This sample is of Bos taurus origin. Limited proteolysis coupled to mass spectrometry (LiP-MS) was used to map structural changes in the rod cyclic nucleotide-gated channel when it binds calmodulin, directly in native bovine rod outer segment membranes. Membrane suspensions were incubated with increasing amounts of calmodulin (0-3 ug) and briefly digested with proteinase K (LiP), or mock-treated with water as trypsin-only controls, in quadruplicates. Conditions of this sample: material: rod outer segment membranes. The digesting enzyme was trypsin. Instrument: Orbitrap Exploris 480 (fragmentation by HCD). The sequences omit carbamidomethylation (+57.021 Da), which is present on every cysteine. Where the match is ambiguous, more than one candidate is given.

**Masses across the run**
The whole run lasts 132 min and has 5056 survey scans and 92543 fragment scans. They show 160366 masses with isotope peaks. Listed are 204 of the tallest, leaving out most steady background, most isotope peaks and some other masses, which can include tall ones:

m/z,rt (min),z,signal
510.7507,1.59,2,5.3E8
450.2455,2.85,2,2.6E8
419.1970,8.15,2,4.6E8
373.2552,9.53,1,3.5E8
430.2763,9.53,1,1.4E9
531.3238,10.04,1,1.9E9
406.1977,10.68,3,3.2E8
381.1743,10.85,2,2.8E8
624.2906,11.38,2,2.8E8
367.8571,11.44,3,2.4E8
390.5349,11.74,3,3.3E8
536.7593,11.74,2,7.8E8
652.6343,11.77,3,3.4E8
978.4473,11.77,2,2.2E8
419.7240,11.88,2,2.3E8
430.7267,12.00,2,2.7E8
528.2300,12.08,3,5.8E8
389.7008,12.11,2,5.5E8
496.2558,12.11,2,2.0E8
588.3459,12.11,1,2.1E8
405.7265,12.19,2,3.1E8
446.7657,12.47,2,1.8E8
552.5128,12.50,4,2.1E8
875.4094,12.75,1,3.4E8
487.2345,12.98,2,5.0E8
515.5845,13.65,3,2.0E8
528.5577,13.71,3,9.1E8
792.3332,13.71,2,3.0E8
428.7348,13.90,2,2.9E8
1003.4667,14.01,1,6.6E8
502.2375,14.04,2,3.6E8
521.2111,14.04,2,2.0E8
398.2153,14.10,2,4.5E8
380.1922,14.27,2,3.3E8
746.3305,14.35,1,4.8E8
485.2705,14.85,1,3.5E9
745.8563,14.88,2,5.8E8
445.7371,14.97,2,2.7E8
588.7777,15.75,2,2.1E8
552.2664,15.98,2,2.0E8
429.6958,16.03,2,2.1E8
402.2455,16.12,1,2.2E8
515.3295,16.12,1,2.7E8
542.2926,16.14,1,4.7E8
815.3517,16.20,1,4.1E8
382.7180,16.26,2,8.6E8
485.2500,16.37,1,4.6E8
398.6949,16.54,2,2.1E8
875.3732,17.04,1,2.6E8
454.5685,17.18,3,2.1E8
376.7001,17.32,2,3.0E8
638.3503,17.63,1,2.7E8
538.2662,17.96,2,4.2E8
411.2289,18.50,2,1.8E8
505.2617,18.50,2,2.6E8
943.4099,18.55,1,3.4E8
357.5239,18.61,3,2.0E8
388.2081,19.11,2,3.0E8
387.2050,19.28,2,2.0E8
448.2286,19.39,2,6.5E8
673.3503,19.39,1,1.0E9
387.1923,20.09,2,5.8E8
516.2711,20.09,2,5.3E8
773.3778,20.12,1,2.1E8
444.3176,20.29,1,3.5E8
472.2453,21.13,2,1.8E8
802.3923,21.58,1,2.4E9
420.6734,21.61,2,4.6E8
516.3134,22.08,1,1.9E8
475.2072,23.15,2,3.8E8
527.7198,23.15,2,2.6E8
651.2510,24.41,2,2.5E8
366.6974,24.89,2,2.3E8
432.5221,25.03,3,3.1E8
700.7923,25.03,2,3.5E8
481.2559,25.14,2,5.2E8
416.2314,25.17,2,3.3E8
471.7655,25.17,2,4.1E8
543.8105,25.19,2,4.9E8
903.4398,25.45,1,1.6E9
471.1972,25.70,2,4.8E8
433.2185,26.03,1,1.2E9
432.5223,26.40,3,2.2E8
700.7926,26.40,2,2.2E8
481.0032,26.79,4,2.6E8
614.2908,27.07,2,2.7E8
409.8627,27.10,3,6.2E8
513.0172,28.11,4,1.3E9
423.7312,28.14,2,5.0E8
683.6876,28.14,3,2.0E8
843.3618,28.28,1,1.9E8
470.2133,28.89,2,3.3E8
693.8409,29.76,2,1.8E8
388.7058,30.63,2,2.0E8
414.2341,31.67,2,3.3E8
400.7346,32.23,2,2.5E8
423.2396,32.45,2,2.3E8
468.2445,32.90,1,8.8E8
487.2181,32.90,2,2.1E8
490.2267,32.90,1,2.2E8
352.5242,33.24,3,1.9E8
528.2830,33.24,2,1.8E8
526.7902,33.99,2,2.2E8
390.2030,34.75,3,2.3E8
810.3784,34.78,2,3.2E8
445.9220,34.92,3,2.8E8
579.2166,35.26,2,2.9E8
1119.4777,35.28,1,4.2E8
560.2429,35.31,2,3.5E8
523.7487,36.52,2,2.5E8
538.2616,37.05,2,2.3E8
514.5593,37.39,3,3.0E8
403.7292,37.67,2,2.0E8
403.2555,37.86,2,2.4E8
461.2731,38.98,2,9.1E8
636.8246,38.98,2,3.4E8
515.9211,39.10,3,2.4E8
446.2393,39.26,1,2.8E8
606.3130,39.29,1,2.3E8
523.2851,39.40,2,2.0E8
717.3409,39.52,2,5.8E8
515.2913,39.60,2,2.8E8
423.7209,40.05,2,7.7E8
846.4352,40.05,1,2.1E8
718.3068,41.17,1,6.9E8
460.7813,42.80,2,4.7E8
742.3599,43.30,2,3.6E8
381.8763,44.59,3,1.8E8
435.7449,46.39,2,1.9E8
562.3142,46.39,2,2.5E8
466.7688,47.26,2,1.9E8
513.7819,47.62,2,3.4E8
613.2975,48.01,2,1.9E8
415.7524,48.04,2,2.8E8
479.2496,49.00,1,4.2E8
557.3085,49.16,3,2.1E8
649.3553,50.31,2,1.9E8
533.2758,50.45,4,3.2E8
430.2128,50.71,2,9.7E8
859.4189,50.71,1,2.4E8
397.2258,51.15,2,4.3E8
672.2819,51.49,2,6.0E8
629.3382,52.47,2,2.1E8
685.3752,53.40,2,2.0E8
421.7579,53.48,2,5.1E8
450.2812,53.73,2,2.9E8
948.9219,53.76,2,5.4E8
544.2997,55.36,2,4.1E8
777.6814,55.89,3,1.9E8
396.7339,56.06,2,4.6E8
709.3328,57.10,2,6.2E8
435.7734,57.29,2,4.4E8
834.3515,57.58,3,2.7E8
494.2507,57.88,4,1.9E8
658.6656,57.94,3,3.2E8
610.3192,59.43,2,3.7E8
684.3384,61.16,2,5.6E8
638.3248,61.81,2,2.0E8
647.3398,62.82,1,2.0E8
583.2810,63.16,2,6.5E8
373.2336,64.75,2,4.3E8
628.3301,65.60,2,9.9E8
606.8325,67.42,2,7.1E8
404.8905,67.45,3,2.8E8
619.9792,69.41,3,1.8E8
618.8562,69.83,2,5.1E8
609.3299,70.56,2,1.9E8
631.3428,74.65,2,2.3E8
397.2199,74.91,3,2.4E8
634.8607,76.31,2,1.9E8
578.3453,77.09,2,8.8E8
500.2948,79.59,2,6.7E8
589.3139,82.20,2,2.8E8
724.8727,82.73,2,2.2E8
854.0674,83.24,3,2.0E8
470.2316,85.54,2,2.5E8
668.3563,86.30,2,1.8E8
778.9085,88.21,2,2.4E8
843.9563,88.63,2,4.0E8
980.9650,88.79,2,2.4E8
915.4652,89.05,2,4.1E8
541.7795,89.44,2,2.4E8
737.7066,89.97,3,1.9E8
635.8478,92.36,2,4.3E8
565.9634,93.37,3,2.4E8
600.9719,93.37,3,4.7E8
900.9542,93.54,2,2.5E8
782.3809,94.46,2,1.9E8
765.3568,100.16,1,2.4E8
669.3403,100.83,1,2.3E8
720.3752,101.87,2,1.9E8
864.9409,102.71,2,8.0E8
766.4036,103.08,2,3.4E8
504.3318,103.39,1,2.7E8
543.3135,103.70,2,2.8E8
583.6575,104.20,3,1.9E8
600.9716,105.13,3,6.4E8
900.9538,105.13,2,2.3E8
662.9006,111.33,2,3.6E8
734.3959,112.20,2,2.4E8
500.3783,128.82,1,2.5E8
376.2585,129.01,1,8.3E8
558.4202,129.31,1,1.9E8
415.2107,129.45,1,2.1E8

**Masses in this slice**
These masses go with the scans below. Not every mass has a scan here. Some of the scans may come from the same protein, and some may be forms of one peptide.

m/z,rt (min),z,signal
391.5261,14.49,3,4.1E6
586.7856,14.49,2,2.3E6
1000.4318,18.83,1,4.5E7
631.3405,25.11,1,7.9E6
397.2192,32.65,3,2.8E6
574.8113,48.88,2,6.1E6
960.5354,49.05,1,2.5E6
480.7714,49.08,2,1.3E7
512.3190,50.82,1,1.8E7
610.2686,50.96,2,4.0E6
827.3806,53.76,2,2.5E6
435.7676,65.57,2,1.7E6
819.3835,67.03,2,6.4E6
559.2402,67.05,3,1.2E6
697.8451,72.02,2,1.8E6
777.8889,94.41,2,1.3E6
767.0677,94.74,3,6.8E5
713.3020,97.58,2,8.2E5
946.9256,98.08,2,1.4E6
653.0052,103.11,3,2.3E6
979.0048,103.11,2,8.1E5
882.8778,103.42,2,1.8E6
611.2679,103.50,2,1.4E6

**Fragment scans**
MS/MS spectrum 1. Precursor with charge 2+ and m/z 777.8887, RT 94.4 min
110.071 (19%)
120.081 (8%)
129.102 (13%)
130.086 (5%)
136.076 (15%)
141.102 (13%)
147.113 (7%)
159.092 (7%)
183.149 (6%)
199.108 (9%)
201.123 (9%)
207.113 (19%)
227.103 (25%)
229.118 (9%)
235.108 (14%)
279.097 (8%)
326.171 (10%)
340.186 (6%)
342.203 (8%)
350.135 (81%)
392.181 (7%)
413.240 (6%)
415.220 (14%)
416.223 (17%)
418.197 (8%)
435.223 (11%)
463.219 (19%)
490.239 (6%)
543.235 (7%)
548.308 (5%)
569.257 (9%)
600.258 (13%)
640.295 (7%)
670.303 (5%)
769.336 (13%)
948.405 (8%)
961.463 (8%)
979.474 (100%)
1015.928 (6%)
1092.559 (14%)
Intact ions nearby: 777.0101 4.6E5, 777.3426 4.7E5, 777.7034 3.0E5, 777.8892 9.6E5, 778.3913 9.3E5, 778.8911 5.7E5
Fragment annotation: -
Likeliest peptide: no confident match

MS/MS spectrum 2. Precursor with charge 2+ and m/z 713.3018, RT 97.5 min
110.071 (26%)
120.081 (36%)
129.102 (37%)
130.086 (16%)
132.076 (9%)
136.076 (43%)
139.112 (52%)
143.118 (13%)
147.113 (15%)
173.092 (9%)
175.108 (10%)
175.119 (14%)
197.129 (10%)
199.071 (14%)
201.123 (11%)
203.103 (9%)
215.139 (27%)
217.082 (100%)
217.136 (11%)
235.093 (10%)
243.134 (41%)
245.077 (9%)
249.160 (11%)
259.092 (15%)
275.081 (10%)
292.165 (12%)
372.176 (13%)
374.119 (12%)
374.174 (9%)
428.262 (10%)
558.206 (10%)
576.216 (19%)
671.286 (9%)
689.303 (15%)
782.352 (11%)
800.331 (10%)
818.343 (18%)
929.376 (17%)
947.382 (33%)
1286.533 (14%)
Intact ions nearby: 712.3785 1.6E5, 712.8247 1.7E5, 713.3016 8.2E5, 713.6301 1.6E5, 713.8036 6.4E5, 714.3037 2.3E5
Fragment annotation:
a2	175.108
b2	203.103
y2-H2O	217.082
y2	235.093
internal EEL	372.176
internal DEE	374.119
internal EML	374.174
b5-H2O	558.206
b5	576.216
b6-H2O	671.286
b6	689.303
b7-H2O	800.331
b7	818.343
b8-H2O	929.376
b8	947.382
Likeliest peptide: TTDEELEEMLES
Confidence in the match: very high

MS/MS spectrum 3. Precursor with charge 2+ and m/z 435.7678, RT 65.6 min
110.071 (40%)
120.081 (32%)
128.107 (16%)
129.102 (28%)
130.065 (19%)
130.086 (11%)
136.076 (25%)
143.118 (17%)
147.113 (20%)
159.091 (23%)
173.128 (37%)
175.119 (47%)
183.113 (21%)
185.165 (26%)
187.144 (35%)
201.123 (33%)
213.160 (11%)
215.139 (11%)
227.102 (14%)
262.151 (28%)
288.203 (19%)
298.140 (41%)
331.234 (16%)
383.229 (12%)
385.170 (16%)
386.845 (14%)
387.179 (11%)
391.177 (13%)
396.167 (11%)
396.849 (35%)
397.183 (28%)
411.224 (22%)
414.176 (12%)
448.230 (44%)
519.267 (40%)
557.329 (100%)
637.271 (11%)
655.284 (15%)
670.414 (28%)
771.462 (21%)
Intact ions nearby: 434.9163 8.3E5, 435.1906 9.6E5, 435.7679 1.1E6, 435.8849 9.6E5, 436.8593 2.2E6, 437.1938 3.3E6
Fragment annotation:
y1-H2O	129.102
y1-NH3	130.086
y1	147.113
a2	173.128
b2-H2O	183.113
b2	201.123
internal PEA	298.140
y3	331.234
internal IPEA	411.224
y5	557.329
y6	670.414
y7	771.462
Likeliest peptide: VTIPEALK
Confidence in the match: very high

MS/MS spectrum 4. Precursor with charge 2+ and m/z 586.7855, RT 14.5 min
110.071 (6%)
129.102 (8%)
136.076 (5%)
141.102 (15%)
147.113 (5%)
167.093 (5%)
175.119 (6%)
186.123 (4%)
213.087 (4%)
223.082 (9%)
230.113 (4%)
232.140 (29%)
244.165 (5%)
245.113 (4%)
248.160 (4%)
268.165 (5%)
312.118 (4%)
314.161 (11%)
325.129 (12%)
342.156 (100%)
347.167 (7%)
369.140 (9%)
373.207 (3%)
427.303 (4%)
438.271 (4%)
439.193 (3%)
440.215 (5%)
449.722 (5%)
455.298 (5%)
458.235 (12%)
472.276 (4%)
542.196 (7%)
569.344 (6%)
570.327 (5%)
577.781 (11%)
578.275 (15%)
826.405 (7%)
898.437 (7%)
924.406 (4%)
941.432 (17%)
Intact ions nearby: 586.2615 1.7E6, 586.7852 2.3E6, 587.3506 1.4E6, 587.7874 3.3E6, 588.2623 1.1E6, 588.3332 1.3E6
Fragment annotation:
y1	175.119
a2	230.113
y2	232.140
y3	347.167
y8-NH3²⁺	449.722
y8²⁺	458.235
p-H2O²⁺	577.781
p-NH3²⁺	578.275
b7	826.405
y8-NH3	898.437
b8-NH3	924.406
b8	941.432
Likeliest peptide: QEPVRTDDGR
Confidence in the match: high

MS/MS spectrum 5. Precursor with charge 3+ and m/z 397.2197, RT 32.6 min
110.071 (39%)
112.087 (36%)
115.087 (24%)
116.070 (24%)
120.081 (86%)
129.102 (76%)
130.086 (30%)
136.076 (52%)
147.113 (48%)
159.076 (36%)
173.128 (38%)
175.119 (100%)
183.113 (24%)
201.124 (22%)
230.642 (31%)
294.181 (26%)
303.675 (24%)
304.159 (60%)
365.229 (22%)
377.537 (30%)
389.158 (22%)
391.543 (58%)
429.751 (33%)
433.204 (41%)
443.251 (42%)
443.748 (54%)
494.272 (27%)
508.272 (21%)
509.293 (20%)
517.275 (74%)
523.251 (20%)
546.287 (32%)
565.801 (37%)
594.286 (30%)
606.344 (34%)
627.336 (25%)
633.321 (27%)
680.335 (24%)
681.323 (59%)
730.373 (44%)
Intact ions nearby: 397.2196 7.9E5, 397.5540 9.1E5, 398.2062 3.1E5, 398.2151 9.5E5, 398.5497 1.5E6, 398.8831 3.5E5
Fragment annotation:
R-NH3 immonium	112.087
F immonium	120.081
internal SL-CO	173.128
y1	175.119
internal SL-H2O	183.113
internal SL	201.124
b3²⁺	230.642
y2	304.159
p-NH3³⁺	391.543
y3	433.204
b3-NH3	443.251
b7²⁺	443.748
b8²⁺	508.272
y8²⁺	517.275
y4	546.287
b5-NH3	627.336
y5	633.321
y6	730.373
Likeliest peptide: RFRPSLEER
Confidence in the match: very high

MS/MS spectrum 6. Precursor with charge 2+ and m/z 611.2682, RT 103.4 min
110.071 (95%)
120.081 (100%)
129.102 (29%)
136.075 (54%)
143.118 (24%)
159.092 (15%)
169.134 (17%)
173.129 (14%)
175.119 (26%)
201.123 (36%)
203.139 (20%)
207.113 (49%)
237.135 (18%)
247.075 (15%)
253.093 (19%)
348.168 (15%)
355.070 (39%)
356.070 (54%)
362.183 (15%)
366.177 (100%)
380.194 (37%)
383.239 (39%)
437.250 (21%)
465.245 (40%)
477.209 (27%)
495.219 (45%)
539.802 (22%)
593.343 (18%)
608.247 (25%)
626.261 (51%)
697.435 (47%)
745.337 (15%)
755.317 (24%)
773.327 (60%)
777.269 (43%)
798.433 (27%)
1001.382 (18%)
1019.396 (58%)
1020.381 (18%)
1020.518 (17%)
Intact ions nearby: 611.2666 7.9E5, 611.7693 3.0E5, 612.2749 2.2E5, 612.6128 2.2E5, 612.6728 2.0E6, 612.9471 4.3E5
Fragment annotation:
H immonium	110.071
F immonium	120.081
y2	203.139
internal DM	247.075
internal HD	253.093
b3-H2O	362.183
internal LHD	366.177
b3	380.194
b4-H2O	477.209
b4	495.219
b5-H2O	608.247
b5	626.261
a6	745.337
b6-H2O	755.317
b6	773.327
b8-H2O	1001.382
b8	1019.396
Likeliest peptide: ELHDMFMDIA
Confidence in the match: very high

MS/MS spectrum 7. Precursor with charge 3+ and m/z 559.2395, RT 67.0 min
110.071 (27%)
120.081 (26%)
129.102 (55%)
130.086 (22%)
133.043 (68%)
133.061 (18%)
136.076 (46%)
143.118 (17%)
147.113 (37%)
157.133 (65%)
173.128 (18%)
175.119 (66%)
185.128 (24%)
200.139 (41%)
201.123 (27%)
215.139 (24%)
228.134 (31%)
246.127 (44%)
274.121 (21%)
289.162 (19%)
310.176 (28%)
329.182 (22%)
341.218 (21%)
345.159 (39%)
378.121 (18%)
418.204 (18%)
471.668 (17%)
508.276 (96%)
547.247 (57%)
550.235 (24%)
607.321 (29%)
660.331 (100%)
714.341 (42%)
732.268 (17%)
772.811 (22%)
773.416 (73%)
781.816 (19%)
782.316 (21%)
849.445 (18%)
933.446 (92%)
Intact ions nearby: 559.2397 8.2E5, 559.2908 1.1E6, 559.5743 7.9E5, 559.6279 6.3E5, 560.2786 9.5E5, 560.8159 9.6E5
Fragment annotation:
F immonium	120.081
y1	175.119
a2	215.139
a3	329.182
y5	607.321
y13-H2O²⁺	772.811
y13²⁺	781.816
y13²⁺ isotope	782.316
Likeliest peptide: IENNMDQSVGFVER and a calcium ion in place of two protons (+37.947 Da), position not fixed by the fragments
Confidence in the match: low

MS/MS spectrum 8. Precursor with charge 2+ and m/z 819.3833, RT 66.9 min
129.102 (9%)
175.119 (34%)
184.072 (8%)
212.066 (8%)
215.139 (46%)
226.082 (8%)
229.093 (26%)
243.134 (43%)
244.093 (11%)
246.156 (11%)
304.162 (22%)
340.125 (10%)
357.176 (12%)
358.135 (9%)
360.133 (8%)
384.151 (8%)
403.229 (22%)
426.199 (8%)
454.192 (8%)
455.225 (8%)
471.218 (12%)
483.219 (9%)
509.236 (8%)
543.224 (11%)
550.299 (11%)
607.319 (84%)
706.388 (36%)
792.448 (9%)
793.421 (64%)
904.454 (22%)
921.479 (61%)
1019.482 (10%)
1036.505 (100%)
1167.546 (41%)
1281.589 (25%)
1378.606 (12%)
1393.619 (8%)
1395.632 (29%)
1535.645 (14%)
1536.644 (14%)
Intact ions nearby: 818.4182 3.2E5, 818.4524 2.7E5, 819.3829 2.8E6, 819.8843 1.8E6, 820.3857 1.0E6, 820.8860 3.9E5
Fragment annotation:
y1	175.119
a2	215.139
internal EN-H2O	226.082
internal NN	229.093
b2	243.134
internal EN	244.093
y2	304.162
internal ENN-H2O	340.125
b3	357.176
internal ENN	358.135
internal NNM	360.133
y3	403.229
b4-NH3	454.192
b4	471.218
y4	550.299
y5	607.319
y6	706.388
y7	793.421
y8-NH3	904.454
y8	921.479
y9-NH3	1019.482
y9	1036.505
y10	1167.546
y11	1281.589
y12-NH3	1378.606
y12	1395.632
Likeliest peptide: IENNMDQSVGFVER
Confidence in the match: very high

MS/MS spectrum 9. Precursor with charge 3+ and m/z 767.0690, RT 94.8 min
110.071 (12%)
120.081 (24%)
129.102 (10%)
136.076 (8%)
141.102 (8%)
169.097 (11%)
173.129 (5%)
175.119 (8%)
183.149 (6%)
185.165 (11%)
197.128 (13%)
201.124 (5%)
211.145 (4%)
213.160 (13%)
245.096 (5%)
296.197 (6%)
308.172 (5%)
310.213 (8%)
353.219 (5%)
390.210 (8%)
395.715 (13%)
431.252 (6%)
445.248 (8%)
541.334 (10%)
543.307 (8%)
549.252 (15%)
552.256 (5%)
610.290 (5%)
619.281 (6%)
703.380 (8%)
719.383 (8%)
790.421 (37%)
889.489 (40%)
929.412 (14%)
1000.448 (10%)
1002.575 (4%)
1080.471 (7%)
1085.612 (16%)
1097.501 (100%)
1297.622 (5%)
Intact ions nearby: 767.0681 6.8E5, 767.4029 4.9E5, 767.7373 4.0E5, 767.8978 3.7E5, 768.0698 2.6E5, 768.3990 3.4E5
Fragment annotation:
H immonium	110.071
F immonium	120.081
Y immonium	136.076
internal PA-CO	141.102
internal PA	169.097
internal VT-CO	173.129
y1	175.119
internal VI-CO	185.165
internal PV	197.128
internal VT	201.124
internal VI	213.160
b3	308.172
y3	390.210
b8²⁺	395.715
b9²⁺	445.248
b11-H2O²⁺	543.307
y9²⁺	549.252
y5	619.281
b7	719.383
b8	790.421
b9	889.489
y7	929.412
y8	1000.448
b10	1002.575
y9-NH3	1080.471
b11-H2O	1085.612
y9	1097.501
y11	1297.622
Likeliest peptide: LGHPVTNAVITVPAYFNDSQR
Confidence in the match: very high

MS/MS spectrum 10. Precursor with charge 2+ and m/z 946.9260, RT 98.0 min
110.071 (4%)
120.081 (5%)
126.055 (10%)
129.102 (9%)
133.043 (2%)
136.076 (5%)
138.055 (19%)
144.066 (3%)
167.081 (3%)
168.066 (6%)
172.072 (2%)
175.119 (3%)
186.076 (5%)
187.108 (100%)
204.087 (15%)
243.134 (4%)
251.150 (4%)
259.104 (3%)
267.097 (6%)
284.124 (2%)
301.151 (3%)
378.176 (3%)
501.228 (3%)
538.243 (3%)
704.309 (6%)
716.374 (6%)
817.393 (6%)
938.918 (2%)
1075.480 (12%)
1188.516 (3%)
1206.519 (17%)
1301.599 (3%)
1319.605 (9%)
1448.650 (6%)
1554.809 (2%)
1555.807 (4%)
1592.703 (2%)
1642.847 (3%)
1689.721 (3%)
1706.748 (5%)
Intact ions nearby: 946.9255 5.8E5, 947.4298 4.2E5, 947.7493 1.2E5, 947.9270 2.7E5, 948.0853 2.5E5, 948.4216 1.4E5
Fragment annotation:
internal GN	172.072
y2	187.108
internal EL	243.134
internal SGN	259.104
y3-NH3	284.124
y3	301.151
b9²⁺	538.243
b6	704.309
b7	817.393
b9	1075.480
b10-H2O	1188.516
b10	1206.519
b11-H2O	1301.599
b11	1319.605
b12	1448.650
b14	1592.703
b15-NH3	1689.721
b15	1706.748
Likeliest peptide: KTTDEELEEMLESGNPA
Confidence in the match: very high

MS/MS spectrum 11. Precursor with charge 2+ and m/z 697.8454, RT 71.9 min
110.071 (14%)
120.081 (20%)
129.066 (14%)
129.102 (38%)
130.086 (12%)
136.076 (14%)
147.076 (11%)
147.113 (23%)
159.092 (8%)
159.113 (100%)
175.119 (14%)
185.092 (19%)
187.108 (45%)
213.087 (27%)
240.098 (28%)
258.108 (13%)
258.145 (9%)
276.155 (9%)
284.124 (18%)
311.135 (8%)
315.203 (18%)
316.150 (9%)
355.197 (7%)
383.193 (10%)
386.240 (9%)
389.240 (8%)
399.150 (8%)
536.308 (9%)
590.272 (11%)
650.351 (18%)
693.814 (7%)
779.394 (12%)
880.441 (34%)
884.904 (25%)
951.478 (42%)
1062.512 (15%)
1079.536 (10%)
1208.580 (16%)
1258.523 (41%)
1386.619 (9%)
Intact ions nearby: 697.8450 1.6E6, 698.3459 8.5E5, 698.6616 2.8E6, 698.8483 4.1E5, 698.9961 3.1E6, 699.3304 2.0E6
Fragment annotation:
F immonium	120.081
y1-H2O	129.102
y1-NH3	130.086
y1	147.113
a2	159.113
b2	187.108
internal EQ-H2O	240.098
internal EQ	258.108
y2-H2O	258.145
y2	276.155
b3	316.150
y3	389.240
y4	536.308
y5	650.351
y6	779.394
y7	880.441
y8	951.478
y9-NH3	1062.512
y9	1079.536
y10	1208.580
Likeliest peptide: SVEQATENFLEK
Confidence in the match: very high

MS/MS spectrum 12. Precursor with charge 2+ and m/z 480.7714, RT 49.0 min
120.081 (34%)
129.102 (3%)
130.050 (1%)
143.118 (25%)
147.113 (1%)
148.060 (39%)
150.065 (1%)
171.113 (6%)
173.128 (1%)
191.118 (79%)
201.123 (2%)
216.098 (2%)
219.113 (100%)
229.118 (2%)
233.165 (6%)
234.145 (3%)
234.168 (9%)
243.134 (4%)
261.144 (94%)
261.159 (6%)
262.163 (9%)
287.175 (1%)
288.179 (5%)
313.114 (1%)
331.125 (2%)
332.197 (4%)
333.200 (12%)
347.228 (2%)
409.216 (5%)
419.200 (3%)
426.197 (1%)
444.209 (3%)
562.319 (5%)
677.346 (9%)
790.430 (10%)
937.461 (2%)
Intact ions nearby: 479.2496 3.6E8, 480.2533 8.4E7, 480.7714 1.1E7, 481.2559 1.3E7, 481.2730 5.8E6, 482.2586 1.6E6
Fragment annotation:
y1-H2O	129.102
a2	143.118
y1	147.113
b2	171.113
y2	234.145
y3	347.228
y5	562.319
y6	677.346
y7	790.430
Likeliest peptide: GIIDSQISK
Confidence in the match: high

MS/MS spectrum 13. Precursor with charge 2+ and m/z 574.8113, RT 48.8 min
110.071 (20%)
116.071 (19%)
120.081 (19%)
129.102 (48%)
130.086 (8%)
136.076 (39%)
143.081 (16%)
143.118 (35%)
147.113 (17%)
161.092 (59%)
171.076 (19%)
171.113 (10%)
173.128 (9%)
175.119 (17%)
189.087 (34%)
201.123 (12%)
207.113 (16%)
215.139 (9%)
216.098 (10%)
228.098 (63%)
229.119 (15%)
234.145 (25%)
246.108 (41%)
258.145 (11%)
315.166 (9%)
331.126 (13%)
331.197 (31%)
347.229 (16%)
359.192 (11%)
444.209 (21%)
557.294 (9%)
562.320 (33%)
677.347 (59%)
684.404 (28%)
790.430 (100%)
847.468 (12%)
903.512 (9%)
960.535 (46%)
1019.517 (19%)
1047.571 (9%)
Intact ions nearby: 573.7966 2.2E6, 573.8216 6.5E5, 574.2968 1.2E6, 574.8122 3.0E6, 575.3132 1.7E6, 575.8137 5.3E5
Compared with scan 12, the neutral mass is about 188.08 Da heavier. The peaks in common include that scan's y1, y2, y3, y5, y6 and y7. Moved by the same mass: scan 12's b2 to 359.192 (b4 here).
Fragment annotation:
y1-H2O	129.102
y1-NH3	130.086
internal GI-CO	143.118
y1	147.113
a2	161.092
b2-H2O	171.076
internal GI	171.113
internal IS-CO	173.128
b2	189.087
internal IS	201.123
internal SQ	216.098
b3-H2O	228.098
internal ID	229.119
y2	234.145
b3	246.108
internal SGI	258.145
internal DSQ	331.126
a4	331.197
y3	347.229
b4	359.192
internal IDSQ	444.209
y5	562.320
y6	677.347
y7	790.430
y8	903.512
y9	960.535
y10	1047.571
Likeliest peptide: TSGIIDSQISK
Confidence in the match: very high

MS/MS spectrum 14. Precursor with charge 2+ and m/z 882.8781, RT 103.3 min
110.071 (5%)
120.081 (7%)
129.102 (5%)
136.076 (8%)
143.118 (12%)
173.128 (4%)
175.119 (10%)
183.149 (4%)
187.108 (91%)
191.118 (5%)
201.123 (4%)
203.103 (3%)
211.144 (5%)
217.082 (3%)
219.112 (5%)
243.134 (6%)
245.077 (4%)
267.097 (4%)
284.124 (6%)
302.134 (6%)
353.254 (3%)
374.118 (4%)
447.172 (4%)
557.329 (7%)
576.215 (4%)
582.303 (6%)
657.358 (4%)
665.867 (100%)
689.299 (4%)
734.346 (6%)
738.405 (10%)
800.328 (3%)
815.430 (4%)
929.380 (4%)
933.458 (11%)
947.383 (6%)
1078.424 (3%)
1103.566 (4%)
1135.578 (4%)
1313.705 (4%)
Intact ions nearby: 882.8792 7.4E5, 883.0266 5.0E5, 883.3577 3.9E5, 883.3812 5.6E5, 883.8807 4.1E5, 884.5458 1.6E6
Against scan 10, the neutral mass is about 128.10 Da lighter. The peaks in common include scan 10's y2. Moved by the same mass: scan 10's b6 to 576.215 (b5 here), b7 to 689.299 (b6 here), b9 to 947.383 (b8 here), b10 to 1078.424 (b9 here).
Fragment annotation:
y2	187.108
b2	203.103
y3-NH3	284.124
internal DEE	374.118
b4	447.172
b5	576.215
b6	689.299
b7-H2O	800.328
b8-H2O	929.380
b8	947.383
b9	1078.424
Likeliest peptide: TTDEELEEMLESGNPA
Confidence in the match: high

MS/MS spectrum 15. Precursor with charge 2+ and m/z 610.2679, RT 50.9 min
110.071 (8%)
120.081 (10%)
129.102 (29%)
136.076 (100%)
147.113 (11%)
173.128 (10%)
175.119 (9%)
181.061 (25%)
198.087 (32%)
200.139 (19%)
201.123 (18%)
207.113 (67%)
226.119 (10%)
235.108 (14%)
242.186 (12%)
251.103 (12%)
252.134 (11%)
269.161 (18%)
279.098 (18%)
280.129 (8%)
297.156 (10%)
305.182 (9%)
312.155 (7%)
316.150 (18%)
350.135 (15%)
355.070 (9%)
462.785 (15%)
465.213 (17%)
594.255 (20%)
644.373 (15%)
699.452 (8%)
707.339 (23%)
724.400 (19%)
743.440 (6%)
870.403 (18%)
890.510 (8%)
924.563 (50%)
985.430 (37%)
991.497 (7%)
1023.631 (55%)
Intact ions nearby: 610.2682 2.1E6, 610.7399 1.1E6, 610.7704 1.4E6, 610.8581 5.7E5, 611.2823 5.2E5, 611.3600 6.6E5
Fragment annotation:
y1-H2O	129.102
Y immonium	136.076
y1	147.113
y2-H2O	200.139
y2-NH3	201.123
a2	207.113
b2	235.108
internal YD-CO	251.103
internal YD	279.098
y3	305.182
b3	350.135
y4	465.213
y5	594.255
y6	707.339
y7	870.403
y8	985.430
Likeliest peptide: AYDYLECSAK
Confidence in the match: very high

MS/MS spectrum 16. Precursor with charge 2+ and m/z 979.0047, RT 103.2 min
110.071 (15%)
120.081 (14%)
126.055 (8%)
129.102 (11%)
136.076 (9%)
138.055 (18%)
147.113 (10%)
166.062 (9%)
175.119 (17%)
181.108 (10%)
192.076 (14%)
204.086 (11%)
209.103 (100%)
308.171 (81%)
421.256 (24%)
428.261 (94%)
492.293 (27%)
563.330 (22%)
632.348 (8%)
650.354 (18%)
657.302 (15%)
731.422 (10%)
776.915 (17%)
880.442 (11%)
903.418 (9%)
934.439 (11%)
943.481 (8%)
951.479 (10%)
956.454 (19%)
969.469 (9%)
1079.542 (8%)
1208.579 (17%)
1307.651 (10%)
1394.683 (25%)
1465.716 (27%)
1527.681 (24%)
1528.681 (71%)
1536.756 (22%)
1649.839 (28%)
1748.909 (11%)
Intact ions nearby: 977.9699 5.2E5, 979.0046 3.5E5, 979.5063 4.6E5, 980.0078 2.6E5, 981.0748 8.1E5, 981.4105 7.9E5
Relative to scan 11, this peptide measures about 562.32 Da heavier. The peaks in common include that scan's y1, y7, y8, y9 and y10.
Fragment annotation:
H immonium	110.071
F immonium	120.081
y1-H2O	129.102
y1	147.113
a2	181.108
b2	209.103
b3	308.171
b4	421.256
b5	492.293
b6	563.330
b7-H2O	632.348
b8-H2O	731.422
y7	880.442
y17²⁺	943.481
y8	951.479
y9	1079.542
y10	1208.579
b13	1307.651
y12	1394.683
y13	1465.716
y14	1536.756
y15	1649.839
y16	1748.909
Likeliest peptide: AHVLAASVEQATENFLEK
Confidence in the match: very high

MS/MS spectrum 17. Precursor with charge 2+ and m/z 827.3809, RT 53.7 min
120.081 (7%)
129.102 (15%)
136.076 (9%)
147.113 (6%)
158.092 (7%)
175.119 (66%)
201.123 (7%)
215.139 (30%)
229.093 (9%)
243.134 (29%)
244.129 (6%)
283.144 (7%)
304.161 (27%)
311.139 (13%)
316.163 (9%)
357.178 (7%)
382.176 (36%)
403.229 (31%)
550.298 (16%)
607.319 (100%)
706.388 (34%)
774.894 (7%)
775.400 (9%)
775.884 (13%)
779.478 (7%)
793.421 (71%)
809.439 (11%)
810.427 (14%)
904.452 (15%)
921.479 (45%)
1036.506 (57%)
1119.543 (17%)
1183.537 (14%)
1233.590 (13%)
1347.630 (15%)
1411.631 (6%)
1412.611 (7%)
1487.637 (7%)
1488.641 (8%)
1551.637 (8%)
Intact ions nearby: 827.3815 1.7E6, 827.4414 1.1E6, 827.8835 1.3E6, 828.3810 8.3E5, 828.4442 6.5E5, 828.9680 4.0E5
Relative to scan 8, this peptide measures about 16.00 Da heavier. Recurring here: scan 8's y2, y3, y4, y5, y6, y7, y8 and y9. Shifted by that mass: that scan's y10 to 1183.537, y12 to 1411.631.
Fragment annotation:
F immonium	120.081
y1-NH3	158.092
y1	175.119
a2	215.139
internal NN	229.093
b2	243.134
internal SVG	244.129
y2	304.161
b3	357.178
y3	403.229
y4	550.298
y5	607.319
y6	706.388
y7	793.421
y8-NH3	904.452
y8	921.479
y9	1036.506
y10-CH4SO	1119.543
y10	1183.537
y11-CH4SO	1233.590
y12-CH4SO	1347.630
y12	1411.631
Likeliest peptide: IENNM[+15.9949]DQSVGFVER
Confidence in the match: very high

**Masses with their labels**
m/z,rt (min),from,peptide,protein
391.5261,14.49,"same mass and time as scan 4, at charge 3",QEPVRTDDGR,RHOB
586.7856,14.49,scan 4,QEPVRTDDGR,RHOB
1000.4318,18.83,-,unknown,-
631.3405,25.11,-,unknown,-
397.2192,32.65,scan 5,RFRPSLEER,CTNNA1
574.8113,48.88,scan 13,TSGIIDSQISK,STX3
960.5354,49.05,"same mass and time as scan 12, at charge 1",GIIDSQISK,STX3
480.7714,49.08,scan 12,GIIDSQISK,STX3
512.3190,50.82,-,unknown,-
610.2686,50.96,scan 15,AYDYLECSAK,RHOB
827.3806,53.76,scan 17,IENNM[+15.9949]DQSVGFVER,STX3
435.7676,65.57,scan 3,VTIPEALK,TOLLIP
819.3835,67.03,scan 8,IENNMDQSVGFVER,STX3
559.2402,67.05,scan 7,"IENNMDQSVGFVER, carrying a calcium ion in place of two protons (+37.947 Da) at an undetermined site (only a guess)","STX3, if the peptide is right"
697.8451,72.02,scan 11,SVEQATENFLEK,CTNNA1
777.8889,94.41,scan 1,unknown,-
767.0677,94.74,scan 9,LGHPVTNAVITVPAYFNDSQR,HSPA1A (or a close relative)
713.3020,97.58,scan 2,TTDEELEEMLES,STX3
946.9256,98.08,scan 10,KTTDEELEEMLESGNPA,STX3
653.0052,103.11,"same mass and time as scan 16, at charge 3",AHVLAASVEQATENFLEK,CTNNA1
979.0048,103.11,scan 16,AHVLAASVEQATENFLEK,CTNNA1
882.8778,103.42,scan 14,TTDEELEEMLESGNPA,STX3
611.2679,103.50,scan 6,ELHDMFMDIA,STX3

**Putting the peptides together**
- Scans 2, 6, 8, 10, 12, 13, 14 and 17: 7 peptides of Syntaxin-3 (STX3, A0AAA9SF66). These scans cover residues 159-175, 178-188, 210-219 and 269-282 of its 299 residues. Scan 7 may belong here too.
- Scans 4 and 15: 2 peptides of Rho-related GTP-binding protein RhoB (RHOB, Q3ZBW5). These scans cover residues 136-145 and 153-162 of its 196 residues.
- Scans 5, 11 and 16: 3 peptides of Catenin alpha-1 (CTNNA1, Q3MHM6). These scans cover residues 58-75 and 300-308 of its 906 residues.